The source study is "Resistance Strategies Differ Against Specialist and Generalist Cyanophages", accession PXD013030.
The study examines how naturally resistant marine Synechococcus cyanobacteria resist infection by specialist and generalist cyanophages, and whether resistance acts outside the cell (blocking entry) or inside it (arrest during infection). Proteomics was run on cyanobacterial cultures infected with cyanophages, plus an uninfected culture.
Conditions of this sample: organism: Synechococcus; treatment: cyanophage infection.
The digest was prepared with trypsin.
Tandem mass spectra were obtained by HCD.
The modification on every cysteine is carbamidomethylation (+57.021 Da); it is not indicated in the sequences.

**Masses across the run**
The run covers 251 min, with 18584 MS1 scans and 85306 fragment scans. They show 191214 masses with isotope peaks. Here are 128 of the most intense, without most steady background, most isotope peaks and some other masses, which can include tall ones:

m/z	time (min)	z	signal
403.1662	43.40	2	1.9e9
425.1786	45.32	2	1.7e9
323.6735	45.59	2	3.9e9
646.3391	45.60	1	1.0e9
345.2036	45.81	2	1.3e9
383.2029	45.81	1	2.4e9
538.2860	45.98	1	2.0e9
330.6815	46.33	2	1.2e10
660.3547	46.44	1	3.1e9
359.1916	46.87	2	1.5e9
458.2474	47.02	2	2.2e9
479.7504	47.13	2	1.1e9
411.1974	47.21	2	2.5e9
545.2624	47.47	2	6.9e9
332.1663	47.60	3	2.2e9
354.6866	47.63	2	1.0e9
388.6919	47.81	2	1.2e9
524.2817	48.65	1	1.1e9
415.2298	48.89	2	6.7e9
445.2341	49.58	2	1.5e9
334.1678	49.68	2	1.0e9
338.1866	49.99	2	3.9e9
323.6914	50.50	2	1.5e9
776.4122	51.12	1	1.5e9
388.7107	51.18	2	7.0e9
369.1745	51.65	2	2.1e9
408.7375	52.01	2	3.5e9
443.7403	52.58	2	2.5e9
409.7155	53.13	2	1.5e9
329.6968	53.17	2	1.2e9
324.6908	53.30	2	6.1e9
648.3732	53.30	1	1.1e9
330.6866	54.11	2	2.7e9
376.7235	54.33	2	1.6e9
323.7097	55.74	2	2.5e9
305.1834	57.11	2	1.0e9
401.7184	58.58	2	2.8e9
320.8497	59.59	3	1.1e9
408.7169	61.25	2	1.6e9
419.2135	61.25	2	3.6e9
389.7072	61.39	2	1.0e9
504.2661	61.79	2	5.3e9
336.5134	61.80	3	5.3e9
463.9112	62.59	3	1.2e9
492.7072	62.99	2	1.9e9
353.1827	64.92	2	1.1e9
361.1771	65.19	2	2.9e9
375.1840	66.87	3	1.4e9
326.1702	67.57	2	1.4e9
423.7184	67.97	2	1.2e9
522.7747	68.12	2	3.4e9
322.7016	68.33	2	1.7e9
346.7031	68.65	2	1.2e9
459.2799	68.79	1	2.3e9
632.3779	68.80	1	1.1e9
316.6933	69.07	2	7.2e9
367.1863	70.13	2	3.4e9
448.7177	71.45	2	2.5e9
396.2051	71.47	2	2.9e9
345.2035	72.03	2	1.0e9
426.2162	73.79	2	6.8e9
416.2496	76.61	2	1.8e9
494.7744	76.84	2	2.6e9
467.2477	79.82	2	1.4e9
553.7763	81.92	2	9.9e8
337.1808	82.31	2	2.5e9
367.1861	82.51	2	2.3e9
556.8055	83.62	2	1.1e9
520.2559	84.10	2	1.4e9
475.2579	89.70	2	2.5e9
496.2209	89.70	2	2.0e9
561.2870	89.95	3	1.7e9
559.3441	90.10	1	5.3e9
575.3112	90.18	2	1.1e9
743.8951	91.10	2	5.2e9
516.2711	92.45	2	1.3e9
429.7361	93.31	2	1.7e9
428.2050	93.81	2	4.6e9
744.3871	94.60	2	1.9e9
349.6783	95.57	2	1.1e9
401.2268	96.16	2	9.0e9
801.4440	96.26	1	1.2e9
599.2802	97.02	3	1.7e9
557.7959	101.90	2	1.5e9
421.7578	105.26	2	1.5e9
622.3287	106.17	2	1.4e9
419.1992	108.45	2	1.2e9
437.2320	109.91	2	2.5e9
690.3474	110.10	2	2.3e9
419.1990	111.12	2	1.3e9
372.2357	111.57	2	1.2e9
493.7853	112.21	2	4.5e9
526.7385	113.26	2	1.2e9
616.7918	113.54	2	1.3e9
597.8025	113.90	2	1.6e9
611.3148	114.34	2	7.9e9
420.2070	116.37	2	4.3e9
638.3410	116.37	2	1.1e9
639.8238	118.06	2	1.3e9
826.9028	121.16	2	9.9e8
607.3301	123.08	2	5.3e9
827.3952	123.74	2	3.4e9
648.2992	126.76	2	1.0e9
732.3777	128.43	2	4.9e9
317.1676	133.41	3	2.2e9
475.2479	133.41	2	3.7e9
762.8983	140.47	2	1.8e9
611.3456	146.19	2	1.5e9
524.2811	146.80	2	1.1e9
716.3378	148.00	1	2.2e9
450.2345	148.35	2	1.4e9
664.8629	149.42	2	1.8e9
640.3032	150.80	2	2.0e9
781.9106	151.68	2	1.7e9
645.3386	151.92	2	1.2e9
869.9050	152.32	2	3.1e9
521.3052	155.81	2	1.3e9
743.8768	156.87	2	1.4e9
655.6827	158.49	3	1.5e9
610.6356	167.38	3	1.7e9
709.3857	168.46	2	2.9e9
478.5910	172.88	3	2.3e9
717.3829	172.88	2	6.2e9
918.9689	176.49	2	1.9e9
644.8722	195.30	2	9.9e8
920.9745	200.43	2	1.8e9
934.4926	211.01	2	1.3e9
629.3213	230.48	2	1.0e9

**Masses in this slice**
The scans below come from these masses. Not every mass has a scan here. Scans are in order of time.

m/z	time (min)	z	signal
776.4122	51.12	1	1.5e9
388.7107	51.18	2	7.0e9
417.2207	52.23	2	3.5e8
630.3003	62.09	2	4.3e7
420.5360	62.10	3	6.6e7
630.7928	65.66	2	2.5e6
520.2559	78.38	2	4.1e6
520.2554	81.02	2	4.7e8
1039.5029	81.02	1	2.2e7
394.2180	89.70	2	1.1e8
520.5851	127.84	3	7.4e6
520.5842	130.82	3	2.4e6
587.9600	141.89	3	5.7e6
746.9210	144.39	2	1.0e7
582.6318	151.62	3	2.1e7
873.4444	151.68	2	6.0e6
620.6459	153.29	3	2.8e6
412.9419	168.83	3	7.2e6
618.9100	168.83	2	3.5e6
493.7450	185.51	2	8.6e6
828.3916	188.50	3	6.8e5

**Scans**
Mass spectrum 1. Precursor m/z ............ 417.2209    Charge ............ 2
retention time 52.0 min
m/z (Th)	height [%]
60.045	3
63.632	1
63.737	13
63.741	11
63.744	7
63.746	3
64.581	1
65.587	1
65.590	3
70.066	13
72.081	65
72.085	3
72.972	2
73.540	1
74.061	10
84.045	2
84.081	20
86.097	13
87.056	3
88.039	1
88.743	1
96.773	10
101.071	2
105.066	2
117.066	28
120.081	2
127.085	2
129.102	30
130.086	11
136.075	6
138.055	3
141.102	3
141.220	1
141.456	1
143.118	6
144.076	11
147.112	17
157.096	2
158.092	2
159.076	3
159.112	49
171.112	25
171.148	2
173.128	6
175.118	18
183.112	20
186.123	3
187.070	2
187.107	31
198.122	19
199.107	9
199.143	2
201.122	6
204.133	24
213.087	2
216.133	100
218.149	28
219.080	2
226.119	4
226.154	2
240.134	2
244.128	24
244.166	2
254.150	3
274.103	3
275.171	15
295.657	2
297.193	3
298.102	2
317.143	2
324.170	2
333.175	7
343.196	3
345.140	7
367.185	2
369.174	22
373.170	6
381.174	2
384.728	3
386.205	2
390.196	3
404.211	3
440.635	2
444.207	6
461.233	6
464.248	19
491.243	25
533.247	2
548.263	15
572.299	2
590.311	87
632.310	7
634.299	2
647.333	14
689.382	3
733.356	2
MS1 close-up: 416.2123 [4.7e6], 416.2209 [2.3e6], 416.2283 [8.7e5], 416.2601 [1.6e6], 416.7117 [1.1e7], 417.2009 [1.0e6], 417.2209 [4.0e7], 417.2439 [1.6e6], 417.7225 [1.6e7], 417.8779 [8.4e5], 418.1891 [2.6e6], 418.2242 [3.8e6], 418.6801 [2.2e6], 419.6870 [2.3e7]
Proposed sequence: no reliable match

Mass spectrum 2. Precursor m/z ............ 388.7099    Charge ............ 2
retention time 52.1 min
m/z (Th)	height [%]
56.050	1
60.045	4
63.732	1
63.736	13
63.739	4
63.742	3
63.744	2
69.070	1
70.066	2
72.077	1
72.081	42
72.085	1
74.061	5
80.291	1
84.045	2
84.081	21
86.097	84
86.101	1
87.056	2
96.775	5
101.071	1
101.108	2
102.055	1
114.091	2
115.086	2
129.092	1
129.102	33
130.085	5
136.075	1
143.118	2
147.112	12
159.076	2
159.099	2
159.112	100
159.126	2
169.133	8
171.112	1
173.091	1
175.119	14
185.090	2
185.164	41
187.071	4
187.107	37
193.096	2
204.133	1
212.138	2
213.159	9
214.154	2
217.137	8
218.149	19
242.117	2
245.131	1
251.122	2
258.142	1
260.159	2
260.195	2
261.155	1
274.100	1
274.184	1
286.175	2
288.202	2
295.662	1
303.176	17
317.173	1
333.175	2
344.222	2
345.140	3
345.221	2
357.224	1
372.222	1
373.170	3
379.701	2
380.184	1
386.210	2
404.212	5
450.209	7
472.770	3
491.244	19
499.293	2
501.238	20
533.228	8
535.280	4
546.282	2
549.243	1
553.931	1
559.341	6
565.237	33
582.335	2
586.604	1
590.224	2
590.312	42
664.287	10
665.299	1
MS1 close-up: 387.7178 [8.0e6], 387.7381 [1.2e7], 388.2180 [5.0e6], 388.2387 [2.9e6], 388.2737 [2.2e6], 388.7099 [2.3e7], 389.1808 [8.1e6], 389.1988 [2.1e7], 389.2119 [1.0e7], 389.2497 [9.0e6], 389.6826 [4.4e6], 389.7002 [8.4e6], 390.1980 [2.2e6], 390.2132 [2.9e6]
Proposed sequence: SVVSADAK, 99%
Fragment annotation: 159.112 a2, 72.081 imm. V, 590.312 y6, 187.107 b2, 129.102 y1-H2O, 84.081 imm. K-NH3, 218.149 y2, 491.244 y5, 147.112 y1, 404.212 y4, 130.085 y1-NH3, 60.045 a1, 345.140 SADA internal, 373.170 VSAD internal, 333.175 y3, 101.108 imm. K, 379.701 p-H2O(2+), 286.175 b3, 295.662 y6(2+), 258.142 VSA internal

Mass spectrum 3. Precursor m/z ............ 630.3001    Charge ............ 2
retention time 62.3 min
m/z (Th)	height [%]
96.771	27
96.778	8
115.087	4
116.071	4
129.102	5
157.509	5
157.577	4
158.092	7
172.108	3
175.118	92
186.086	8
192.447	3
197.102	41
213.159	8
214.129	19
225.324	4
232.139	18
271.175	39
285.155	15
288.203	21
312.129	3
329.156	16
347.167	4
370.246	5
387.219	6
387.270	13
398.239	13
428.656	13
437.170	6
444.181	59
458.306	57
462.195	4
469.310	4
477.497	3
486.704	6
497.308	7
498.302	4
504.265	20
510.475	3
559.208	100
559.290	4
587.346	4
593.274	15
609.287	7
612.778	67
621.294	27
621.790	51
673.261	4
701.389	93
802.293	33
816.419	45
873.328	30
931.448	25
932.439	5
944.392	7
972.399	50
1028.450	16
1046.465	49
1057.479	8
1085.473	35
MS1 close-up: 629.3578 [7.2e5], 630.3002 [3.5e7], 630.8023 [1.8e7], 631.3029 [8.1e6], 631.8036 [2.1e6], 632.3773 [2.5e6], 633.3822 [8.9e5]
Proposed sequence: GRDDDNEAVIR, 99%
Fragment annotation: 559.208 b5, 701.389 y6, 175.118 y1, 444.181 b4, 458.306 y4, 621.790 p-NH3(2+), 972.399 b9, 1046.465 y9, 816.419 y7, 197.102 b2-NH3, 271.175 y2-NH3, 1085.473 b10, 802.293 b7, 873.328 b8, 621.294 p-H2O(2+), 931.448 y8, 288.203 y2, 214.129 b2, 329.156 b3, 1028.450 y9-H2O, 593.274 y10-NH3(2+), 387.270 y3, 428.656 b8-NH3(2+), 213.159 VI internal, 158.092 y1-NH3, 486.704 b9(2+), 437.170 b8(2+), 370.246 y3-NH3, 587.346 y5, 673.261 b6, 312.129 b3-NH3

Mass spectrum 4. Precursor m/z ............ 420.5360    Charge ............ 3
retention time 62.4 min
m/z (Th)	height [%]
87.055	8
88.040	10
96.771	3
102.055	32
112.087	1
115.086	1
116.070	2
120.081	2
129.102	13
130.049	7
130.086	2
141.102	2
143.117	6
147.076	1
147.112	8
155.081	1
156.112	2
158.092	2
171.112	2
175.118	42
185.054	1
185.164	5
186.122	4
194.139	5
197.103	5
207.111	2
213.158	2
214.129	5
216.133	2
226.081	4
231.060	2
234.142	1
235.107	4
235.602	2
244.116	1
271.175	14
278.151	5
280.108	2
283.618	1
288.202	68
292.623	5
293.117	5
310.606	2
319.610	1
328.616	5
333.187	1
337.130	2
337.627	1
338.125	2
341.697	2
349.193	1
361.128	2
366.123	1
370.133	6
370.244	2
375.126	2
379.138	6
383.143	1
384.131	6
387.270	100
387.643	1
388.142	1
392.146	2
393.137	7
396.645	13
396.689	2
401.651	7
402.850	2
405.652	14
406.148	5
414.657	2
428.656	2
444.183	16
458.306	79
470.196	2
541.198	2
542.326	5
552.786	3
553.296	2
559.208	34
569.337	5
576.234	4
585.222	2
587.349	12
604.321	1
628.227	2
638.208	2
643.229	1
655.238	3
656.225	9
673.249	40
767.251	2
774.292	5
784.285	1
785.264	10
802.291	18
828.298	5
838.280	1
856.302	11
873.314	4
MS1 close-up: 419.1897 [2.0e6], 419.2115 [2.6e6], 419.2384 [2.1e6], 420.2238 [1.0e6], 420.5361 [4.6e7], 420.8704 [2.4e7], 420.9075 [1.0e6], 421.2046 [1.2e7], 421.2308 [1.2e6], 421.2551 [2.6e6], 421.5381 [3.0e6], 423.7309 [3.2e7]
The same neutral mass as scan 3, in a different charge state and at about the same time. The peaks in common include that scan's b5, b6, b7, y1, y2, y3, y4 and y5.
Proposed sequence: GRDDDNEAVIR, 99%
Fragment annotation: 387.270 y3, 458.306 y4, 288.202 y2, 175.118 y1, 673.249 b6, 559.208 b5, 102.055 imm. E, 802.291 b7, 444.183 b4, 271.175 y2-NH3, 587.349 y5, 856.302 b8-NH3, 88.040 imm. D, 785.264 b7-NH3, 656.225 b6-NH3, 87.055 imm. N, 401.651 b7(2+), 393.137 b7-NH3(2+), 143.117 AV-CO internal, 569.337 y5-H2O, 328.616 b6-NH3(2+), 185.164 VI-CO internal, 214.129 b2, 194.139 y3(2+), 197.103 b2-NH3, 655.238 b6-H2O, 158.092 y1-NH3, 541.198 b5-H2O, 337.130 b6(2+), 171.112 AV internal, 280.108 b5(2+), 428.656 b8-NH3(2+), 213.158 VI internal, 231.060 DD internal, 370.244 y3-NH3, 784.285 b7-H2O, 112.087 imm. R-NH3

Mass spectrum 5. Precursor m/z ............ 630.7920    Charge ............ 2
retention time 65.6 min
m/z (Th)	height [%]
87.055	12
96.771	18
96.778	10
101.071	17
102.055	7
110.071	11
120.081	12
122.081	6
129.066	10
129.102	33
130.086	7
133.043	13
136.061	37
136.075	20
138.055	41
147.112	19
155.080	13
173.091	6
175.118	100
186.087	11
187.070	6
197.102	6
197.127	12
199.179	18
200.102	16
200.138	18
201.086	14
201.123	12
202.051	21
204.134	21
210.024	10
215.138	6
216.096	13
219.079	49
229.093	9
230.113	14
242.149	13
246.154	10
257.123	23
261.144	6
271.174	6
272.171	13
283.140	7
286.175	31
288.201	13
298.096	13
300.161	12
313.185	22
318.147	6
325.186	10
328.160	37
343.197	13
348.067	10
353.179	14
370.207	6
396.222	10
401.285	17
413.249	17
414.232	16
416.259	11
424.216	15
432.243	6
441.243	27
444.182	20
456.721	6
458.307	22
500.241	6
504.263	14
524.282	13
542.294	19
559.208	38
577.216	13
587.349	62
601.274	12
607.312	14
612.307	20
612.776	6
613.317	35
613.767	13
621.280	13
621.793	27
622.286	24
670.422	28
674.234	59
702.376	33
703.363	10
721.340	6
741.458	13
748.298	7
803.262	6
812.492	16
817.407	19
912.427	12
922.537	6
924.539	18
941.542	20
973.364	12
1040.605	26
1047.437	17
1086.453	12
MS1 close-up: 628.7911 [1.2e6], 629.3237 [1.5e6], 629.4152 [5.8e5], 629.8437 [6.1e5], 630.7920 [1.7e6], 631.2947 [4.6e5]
Against scan 4, the neutral mass is about 0.98 Da heavier. Recurring here: that scan's b4, b5, y1, y2, y4 and y5. Shifted by that mass: scan 4's b6 to 674.234.
Proposed sequence: GRDDDN(deam)EAVIR, 99%
Fragment annotation: 175.118 y1, 587.349 y5, 674.234 b6, 559.208 b5, 702.376 y6, 458.307 y4, 444.182 b4, 817.407 y7, 288.201 y2, 102.055 imm. E, 197.102 b2-NH3, 271.174 y2-NH3

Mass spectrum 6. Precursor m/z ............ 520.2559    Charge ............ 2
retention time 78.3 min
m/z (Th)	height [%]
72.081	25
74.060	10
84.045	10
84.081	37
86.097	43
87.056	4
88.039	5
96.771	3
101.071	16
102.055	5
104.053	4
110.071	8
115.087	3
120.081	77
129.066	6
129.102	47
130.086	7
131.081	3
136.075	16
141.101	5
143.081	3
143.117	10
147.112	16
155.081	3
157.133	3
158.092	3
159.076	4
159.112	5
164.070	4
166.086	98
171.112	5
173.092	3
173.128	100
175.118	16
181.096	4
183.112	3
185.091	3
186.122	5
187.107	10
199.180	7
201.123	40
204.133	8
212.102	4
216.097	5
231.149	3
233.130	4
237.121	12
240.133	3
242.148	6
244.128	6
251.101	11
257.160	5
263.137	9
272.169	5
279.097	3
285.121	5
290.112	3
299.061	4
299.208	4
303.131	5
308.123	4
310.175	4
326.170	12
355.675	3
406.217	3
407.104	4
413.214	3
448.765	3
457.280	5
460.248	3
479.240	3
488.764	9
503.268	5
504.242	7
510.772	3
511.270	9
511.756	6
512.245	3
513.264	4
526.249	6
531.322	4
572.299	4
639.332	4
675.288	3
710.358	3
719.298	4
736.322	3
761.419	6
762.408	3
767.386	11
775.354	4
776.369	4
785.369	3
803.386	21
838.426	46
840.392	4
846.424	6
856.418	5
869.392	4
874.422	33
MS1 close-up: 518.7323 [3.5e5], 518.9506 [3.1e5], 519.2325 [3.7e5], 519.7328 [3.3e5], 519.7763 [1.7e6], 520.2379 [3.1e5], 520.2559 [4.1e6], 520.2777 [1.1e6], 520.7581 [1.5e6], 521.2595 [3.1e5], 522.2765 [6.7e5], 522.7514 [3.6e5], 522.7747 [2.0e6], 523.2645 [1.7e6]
Proposed sequence: KAVSADSSGAF, 98%
Fragment annotation: 166.086 y1, 120.081 imm. F, 84.081 imm. K-NH3, 874.422 b10, 72.081 imm. V, 803.386 b9, 237.121 y2, 846.424 a10, 457.280 b5, 856.418 b10-H2O, 216.097 SGA internal, 88.039 imm. D, 303.131 SSGA internal, 572.299 b6, 299.208 b3, 183.112 b2-NH3, 785.369 b9-H2O

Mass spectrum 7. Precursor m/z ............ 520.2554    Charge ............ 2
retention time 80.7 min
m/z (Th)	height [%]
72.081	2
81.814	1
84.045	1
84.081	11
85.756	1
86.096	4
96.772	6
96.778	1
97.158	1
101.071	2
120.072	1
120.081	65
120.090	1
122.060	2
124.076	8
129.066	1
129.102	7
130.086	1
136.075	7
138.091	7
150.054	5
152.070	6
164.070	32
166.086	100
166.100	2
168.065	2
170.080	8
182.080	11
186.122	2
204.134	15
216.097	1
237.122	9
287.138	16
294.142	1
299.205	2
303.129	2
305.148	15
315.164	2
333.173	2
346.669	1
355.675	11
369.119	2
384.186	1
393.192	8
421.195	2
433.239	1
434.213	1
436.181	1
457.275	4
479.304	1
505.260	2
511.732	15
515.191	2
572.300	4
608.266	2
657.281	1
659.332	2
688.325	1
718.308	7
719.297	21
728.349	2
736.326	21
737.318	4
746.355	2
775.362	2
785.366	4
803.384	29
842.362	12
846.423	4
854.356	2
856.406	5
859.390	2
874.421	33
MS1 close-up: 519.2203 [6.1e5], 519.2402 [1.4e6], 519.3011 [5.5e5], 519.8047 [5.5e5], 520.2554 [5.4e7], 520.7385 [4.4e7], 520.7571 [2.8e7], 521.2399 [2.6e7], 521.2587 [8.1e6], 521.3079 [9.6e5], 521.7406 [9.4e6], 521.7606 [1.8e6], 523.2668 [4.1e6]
Same precursor as scan 6, but 2 min later. Recurring here: that scan's b3, b5, b6, b9, b10, y1 and y2.
Proposed sequence: KAVSADSSGAF, 99%
Fragment annotation: 166.086 y1, 120.081 imm. F, 874.421 b10, 803.384 b9, 84.081 imm. K-NH3, 237.122 y2, 393.192 b9-H2O(2+), 856.406 b10-H2O, 785.366 b9-H2O, 457.275 b5, 846.423 a10, 572.300 b6, 299.205 b3, 72.081 imm. V, 659.332 b7, 101.071 GA-CO internal, 303.129 SSGA internal, 728.349 b8-H2O, 129.066 GA internal, 294.142 y3, 216.097 SGA internal

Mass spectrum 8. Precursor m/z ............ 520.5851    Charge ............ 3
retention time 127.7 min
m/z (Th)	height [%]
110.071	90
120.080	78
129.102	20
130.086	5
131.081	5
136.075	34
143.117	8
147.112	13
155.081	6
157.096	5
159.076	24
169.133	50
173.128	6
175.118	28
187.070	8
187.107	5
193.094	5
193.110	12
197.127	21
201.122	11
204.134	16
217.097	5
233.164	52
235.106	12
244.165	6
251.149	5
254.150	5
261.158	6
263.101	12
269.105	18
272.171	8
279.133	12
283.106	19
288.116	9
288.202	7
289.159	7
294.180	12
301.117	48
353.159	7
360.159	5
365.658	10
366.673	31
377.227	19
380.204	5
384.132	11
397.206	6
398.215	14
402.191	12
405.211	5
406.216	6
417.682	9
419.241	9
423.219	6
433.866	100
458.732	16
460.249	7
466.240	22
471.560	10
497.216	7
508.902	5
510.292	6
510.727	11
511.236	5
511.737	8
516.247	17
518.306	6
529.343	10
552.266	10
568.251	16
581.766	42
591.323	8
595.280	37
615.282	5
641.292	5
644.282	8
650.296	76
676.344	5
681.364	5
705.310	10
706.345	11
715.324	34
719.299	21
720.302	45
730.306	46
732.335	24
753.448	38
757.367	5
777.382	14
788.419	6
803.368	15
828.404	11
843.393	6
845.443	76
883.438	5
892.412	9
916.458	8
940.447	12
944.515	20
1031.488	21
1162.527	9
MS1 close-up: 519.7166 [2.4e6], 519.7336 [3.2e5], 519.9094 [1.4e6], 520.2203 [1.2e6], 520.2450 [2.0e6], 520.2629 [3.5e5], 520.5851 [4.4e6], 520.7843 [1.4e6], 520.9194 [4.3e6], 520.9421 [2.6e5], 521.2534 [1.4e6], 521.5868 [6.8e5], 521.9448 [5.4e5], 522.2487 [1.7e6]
Proposed sequence: no confident match

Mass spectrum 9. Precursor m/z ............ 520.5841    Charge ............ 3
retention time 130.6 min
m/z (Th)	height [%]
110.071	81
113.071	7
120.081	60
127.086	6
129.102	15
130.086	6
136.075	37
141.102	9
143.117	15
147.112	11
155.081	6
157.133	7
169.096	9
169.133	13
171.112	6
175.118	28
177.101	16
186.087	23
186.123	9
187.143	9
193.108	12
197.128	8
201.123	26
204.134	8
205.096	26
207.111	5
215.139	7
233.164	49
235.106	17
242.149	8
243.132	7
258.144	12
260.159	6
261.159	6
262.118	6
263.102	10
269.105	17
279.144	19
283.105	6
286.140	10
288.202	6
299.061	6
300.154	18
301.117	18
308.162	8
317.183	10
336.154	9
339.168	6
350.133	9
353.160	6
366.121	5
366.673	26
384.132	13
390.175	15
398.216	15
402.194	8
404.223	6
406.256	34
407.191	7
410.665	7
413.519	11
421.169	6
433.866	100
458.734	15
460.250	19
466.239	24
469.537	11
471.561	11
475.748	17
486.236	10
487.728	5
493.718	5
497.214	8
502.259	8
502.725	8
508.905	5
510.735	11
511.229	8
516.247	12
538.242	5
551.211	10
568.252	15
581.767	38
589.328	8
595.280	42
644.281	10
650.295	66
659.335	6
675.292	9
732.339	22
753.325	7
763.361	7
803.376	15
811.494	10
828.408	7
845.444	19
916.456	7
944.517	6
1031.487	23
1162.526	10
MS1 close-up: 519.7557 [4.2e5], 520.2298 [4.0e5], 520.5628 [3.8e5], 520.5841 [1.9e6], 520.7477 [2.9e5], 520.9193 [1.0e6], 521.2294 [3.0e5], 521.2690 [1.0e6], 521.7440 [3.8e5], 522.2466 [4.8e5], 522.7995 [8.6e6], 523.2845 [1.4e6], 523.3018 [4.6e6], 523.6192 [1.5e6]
Proposed sequence: not identified

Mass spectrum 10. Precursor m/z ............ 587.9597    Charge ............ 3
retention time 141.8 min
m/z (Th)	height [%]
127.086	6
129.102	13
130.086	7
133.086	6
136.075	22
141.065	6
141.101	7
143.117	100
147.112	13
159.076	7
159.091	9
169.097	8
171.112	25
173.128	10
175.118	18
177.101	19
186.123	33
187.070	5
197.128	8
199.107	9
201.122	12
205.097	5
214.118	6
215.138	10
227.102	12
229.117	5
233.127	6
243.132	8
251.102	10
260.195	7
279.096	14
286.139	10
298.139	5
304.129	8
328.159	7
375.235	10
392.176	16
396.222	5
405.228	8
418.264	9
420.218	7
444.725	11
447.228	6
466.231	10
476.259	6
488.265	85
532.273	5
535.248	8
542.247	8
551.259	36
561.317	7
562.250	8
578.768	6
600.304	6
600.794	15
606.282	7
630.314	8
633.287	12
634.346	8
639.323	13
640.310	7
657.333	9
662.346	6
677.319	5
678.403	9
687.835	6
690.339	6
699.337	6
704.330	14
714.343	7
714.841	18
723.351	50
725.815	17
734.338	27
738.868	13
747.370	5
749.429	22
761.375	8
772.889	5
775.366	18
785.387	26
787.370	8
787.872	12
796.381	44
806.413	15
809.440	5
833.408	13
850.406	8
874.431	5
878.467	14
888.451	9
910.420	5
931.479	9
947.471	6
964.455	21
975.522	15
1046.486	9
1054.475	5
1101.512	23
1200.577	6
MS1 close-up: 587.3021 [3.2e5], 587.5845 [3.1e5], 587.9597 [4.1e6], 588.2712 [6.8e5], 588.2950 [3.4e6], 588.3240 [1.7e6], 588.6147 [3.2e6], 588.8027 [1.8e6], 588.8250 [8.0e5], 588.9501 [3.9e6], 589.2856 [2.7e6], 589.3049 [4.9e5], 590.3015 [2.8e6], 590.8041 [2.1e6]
Proposed sequence: M(ox)KTPLTEAVAAADSQGR, 35%
Fragment annotation: 785.387 b16-H2O(2+), 175.118 y1, 775.366 y8, 704.330 y7, 633.287 y6, 444.725 b8(2+), 888.451 b8, 562.250 y5, 447.228 y4, 874.431 y9

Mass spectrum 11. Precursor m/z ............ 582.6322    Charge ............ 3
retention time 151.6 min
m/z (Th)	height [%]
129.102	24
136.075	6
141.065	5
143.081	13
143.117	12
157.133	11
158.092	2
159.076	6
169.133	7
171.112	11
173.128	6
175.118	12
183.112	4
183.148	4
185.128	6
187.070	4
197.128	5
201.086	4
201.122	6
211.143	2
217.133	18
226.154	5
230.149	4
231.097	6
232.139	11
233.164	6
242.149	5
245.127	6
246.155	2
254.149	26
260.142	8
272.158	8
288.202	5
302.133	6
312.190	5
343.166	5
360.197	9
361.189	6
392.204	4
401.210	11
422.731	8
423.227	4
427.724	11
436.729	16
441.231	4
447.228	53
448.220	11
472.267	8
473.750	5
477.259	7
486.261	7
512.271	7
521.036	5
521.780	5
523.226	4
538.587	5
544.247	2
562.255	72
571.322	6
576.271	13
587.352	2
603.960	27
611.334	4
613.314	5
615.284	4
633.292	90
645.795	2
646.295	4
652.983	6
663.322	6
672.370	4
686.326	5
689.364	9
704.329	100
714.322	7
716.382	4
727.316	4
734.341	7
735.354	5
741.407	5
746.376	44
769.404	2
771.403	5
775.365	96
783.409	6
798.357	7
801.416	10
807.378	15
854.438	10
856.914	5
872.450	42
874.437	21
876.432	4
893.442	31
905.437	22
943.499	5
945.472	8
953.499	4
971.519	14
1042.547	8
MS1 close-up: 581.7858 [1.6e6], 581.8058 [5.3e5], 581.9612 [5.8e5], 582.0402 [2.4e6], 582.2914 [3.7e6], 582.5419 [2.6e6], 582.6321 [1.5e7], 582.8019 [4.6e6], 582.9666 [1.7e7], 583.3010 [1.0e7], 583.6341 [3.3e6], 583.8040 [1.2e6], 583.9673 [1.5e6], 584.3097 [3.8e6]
Proposed sequence: MKTPLTEAVAAADSQGR, 99%
Fragment annotation: 704.329 y7, 775.365 y8, 633.292 y6, 562.255 y5, 447.228 y4, 872.450 b8, 874.437 y9, 436.729 b8(2+), 971.519 b9, 143.081 AA internal, 175.118 y1, 143.117 AV-CO internal, 401.210 b7(2+), 171.112 AV internal, 427.724 b8-H2O(2+), 232.139 y2, 801.416 b7, 854.438 b8-H2O, 360.197 y3, 945.472 y10, 1042.547 b10, 260.142 b2, 512.271 PLTEA internal, 477.259 b9-H2O(2+), 486.261 b9(2+), 571.322 b5, 231.097 TE internal, 361.189 b3, 783.409 b7-H2O, 302.133 TEA internal, 159.076 AD-CO internal, 343.166 y3-NH3, 521.780 b10(2+), 242.149 AVA internal, 312.190 TPL internal, 230.149 KT internal, 183.148 PL-CO internal, 615.284 y6-H2O, 953.499 b9-H2O, 441.231 PLTE internal, 201.086 EA internal, 672.370 b6, 187.070 AD internal, 611.334 PLTEAV internal, 392.204 b7-H2O(2+), 158.092 y1-NH3, 211.143 PL internal, 544.247 y5-H2O

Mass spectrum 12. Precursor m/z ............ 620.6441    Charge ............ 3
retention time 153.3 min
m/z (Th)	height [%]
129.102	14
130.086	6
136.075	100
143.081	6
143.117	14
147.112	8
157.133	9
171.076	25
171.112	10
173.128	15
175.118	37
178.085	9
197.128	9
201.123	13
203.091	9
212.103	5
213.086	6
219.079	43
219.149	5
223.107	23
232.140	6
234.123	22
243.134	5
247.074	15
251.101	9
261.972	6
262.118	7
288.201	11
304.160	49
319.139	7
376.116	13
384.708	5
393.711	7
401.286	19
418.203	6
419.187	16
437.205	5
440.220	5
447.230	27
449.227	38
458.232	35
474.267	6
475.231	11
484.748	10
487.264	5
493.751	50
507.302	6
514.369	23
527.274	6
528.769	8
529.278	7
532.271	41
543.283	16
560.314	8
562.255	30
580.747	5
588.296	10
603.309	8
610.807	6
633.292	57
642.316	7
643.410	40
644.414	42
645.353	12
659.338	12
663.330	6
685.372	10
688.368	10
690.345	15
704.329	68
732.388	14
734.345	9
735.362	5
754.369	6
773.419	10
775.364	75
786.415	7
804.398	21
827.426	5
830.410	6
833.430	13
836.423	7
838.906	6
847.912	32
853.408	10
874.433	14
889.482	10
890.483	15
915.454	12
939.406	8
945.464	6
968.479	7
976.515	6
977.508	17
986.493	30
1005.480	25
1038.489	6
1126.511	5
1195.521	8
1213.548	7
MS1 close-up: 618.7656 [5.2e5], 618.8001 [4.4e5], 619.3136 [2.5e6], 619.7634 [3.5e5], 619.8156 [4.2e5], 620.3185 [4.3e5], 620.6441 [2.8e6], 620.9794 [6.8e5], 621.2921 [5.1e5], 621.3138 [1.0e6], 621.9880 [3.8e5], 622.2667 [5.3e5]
Proposed sequence: MK(glut)TPLTEAVAAADSQGR, 30%
Fragment annotation: 775.364 y8, 704.329 y7, 633.292 y6, 493.751 b8(2+), 449.227 b7-H2O(2+), 175.118 y1, 458.232 b7(2+), 986.493 b8, 562.255 y5, 447.230 y4, 543.283 b9(2+), 874.433 y9, 915.454 b7, 475.231 b3, 685.372 b5, 484.748 b8-H2O(2+), 588.296 y12(2+), 393.711 b6(2+), 786.415 b6, 968.479 b8-H2O, 945.464 y10, 232.140 y2, 384.708 b6-H2O(2+), 735.362 y15-NH3(2+)

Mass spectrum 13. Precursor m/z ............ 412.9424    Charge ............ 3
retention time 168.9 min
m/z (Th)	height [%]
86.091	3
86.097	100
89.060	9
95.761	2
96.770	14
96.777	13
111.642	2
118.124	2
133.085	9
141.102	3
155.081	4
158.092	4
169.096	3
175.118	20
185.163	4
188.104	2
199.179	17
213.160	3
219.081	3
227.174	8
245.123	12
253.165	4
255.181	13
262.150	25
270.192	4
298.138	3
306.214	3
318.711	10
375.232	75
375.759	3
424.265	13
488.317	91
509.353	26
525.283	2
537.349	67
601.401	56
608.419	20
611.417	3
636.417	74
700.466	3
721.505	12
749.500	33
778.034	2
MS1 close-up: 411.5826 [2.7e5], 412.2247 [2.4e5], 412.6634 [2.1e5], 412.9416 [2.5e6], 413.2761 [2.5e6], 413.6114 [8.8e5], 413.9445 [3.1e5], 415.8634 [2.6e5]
Proposed sequence: LRPGIVLLLSR, 99%
Fragment annotation: 86.097 imm. L/I, 488.317 y4, 375.232 y3, 636.417 b6, 537.349 b5, 601.401 y5, 749.500 b7, 509.353 a5, 262.150 y2, 608.419 a6, 175.118 y1, 199.179 LL-CO internal, 424.265 b4, 245.123 y2-NH3, 721.505 a7, 318.711 b6(2+), 227.174 LL internal, 253.165 b2-NH3, 185.163 IV-CO internal, 155.081 PG internal, 270.192 b2, 158.092 y1-NH3, 213.160 IV internal, 700.466 y6

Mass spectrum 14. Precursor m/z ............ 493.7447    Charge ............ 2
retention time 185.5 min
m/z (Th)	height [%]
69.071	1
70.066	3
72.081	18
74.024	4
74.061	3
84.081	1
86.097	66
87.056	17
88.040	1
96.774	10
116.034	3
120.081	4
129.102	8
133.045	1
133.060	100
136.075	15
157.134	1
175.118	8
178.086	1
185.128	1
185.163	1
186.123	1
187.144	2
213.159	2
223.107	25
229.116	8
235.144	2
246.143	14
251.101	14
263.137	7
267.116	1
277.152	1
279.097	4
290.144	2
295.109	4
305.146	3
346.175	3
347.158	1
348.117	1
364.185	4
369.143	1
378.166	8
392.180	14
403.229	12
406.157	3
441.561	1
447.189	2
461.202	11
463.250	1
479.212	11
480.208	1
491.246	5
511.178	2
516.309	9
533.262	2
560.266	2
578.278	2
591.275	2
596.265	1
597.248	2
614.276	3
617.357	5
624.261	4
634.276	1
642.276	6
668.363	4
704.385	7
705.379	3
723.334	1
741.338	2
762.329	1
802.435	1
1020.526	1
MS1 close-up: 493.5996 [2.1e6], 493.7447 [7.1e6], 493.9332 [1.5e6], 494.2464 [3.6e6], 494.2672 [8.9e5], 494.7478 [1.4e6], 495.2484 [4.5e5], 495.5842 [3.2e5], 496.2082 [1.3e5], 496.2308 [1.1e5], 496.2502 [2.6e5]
Proposed sequence: SYLDYVIN, 99%
Fragment annotation: 133.060 y1, 86.097 imm. L/I, 223.107 a2, 72.081 imm. V, 87.056 imm. N, 136.075 imm. Y, 251.101 b2, 392.180 YLD internal, 246.143 y2, 479.212 b4, 461.202 b4-H2O, 229.116 y2-NH3, 378.166 DYV internal, 263.137 YV internal, 642.276 b5, 491.246 y4-NH3, 279.097 DY internal, 624.261 b5-H2O, 364.185 b3, 116.034 y1-NH3, 346.175 b3-H2O, 614.276 a5, 235.144 YV-CO internal, 741.338 b6, 213.159 VI internal, 185.163 VI-CO internal, 723.334 b6-H2O, 277.152 YL internal, 88.040 imm. D

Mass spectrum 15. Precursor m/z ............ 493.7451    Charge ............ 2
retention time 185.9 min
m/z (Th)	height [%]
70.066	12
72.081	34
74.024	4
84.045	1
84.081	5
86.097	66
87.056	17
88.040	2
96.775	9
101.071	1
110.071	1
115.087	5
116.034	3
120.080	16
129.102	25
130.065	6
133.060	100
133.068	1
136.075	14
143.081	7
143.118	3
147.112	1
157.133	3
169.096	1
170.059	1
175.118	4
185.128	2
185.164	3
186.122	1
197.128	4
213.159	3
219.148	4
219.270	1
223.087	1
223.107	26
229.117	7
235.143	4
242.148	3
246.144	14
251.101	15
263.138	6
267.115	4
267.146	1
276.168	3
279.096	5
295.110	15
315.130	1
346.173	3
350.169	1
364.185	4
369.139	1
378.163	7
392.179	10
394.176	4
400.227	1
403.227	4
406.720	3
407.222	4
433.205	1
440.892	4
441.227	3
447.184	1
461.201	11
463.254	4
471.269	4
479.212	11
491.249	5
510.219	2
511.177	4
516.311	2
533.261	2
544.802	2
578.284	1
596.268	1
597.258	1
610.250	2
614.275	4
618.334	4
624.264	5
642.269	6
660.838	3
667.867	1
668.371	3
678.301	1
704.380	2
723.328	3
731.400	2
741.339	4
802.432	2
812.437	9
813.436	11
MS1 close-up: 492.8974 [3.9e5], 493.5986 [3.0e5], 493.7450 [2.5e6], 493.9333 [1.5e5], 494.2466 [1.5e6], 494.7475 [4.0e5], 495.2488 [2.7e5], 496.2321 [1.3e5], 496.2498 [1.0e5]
Same precursor as scan 14 and at about the same time. Shared peaks include scan 14's b2, b3, b4, b5, b6, y1 and y2.
Proposed sequence: SYLDYVIN, 99%
Fragment annotation: 133.060 y1, 86.097 imm. L/I, 72.081 imm. V, 223.107 a2, 87.056 imm. N, 251.101 b2, 246.144 y2, 136.075 imm. Y, 461.201 b4-H2O, 479.212 b4, 392.179 YLD internal, 229.117 y2-NH3, 378.163 DYV internal, 263.138 YV internal, 642.269 b5, 279.096 DY internal, 624.264 b5-H2O, 491.249 y4-NH3, 364.185 b3, 741.339 b6, 235.143 YV-CO internal, 614.275 a5, 185.164 VI-CO internal, 346.173 b3-H2O, 116.034 y1-NH3, 213.159 VI internal, 723.328 b6-H2O, 88.040 imm. D

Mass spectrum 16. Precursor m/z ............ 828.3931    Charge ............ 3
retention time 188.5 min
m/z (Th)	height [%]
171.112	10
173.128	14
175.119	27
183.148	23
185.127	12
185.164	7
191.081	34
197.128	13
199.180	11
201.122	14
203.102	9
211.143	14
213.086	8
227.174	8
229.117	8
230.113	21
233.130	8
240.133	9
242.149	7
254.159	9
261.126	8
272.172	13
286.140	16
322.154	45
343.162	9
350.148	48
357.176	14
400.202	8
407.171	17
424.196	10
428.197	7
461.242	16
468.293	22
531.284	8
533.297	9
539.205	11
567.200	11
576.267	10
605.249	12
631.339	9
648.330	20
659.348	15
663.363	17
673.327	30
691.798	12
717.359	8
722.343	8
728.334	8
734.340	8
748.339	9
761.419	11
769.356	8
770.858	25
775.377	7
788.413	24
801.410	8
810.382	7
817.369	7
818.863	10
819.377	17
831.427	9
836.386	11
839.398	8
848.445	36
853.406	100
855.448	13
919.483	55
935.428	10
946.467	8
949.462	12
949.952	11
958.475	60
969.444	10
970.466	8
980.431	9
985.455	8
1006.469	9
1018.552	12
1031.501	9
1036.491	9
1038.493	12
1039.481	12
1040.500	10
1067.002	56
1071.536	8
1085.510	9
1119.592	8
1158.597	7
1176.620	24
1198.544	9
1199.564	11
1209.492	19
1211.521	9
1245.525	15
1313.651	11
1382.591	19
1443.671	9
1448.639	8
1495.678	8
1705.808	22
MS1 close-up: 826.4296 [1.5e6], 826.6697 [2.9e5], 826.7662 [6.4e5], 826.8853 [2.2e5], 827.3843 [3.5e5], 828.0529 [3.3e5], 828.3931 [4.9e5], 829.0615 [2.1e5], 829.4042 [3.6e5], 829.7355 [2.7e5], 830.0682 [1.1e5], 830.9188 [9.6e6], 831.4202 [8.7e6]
Proposed sequence: YWGCPIPIIHCDDCGAVPVPR picked at isotope +1, 90%
Fragment annotation: 853.406 y15(2+), 958.475 y17(2+), 1067.002 y19(2+), 350.148 b2, 322.154 a2, 175.119 y1, 468.293 y4, 1705.808 y15, 1382.591 y12, 407.171 b3, 1245.525 y11, 272.172 y2, 855.448 y8, 1038.493 y18(2+), 949.462 y17-H2O(2+), 691.798 y12(2+), 567.200 b4, 539.205 a4, 748.339 y13(2+), 254.159 y2-H2O, 1085.510 y10, 970.466 y9, 1495.678 y13, 428.197 GCPI internal

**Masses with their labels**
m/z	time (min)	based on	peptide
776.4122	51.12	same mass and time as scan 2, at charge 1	SVVSADAK
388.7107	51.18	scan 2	SVVSADAK
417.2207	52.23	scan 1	unknown
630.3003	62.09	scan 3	GRDDDNEAVIR
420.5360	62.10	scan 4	GRDDDNEAVIR
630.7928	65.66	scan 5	GRDDDN(deam)EAVIR
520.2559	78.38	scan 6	KAVSADSSGAF
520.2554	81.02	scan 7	KAVSADSSGAF
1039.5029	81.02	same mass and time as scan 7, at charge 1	KAVSADSSGAF
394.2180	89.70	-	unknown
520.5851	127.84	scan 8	unknown
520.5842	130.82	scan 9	unknown
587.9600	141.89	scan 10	M(ox)KTPLTEAVAAADSQGR (only a guess)
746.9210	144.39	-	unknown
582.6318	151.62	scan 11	MKTPLTEAVAAADSQGR
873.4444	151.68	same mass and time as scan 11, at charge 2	MKTPLTEAVAAADSQGR
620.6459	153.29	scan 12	MK(glut)TPLTEAVAAADSQGR (only a guess)
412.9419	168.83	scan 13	LRPGIVLLLSR
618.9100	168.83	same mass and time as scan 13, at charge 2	LRPGIVLLLSR
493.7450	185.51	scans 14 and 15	SYLDYVIN
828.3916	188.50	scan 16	YWGCPIPIIHCDDCGAVPVPR picked at isotope +1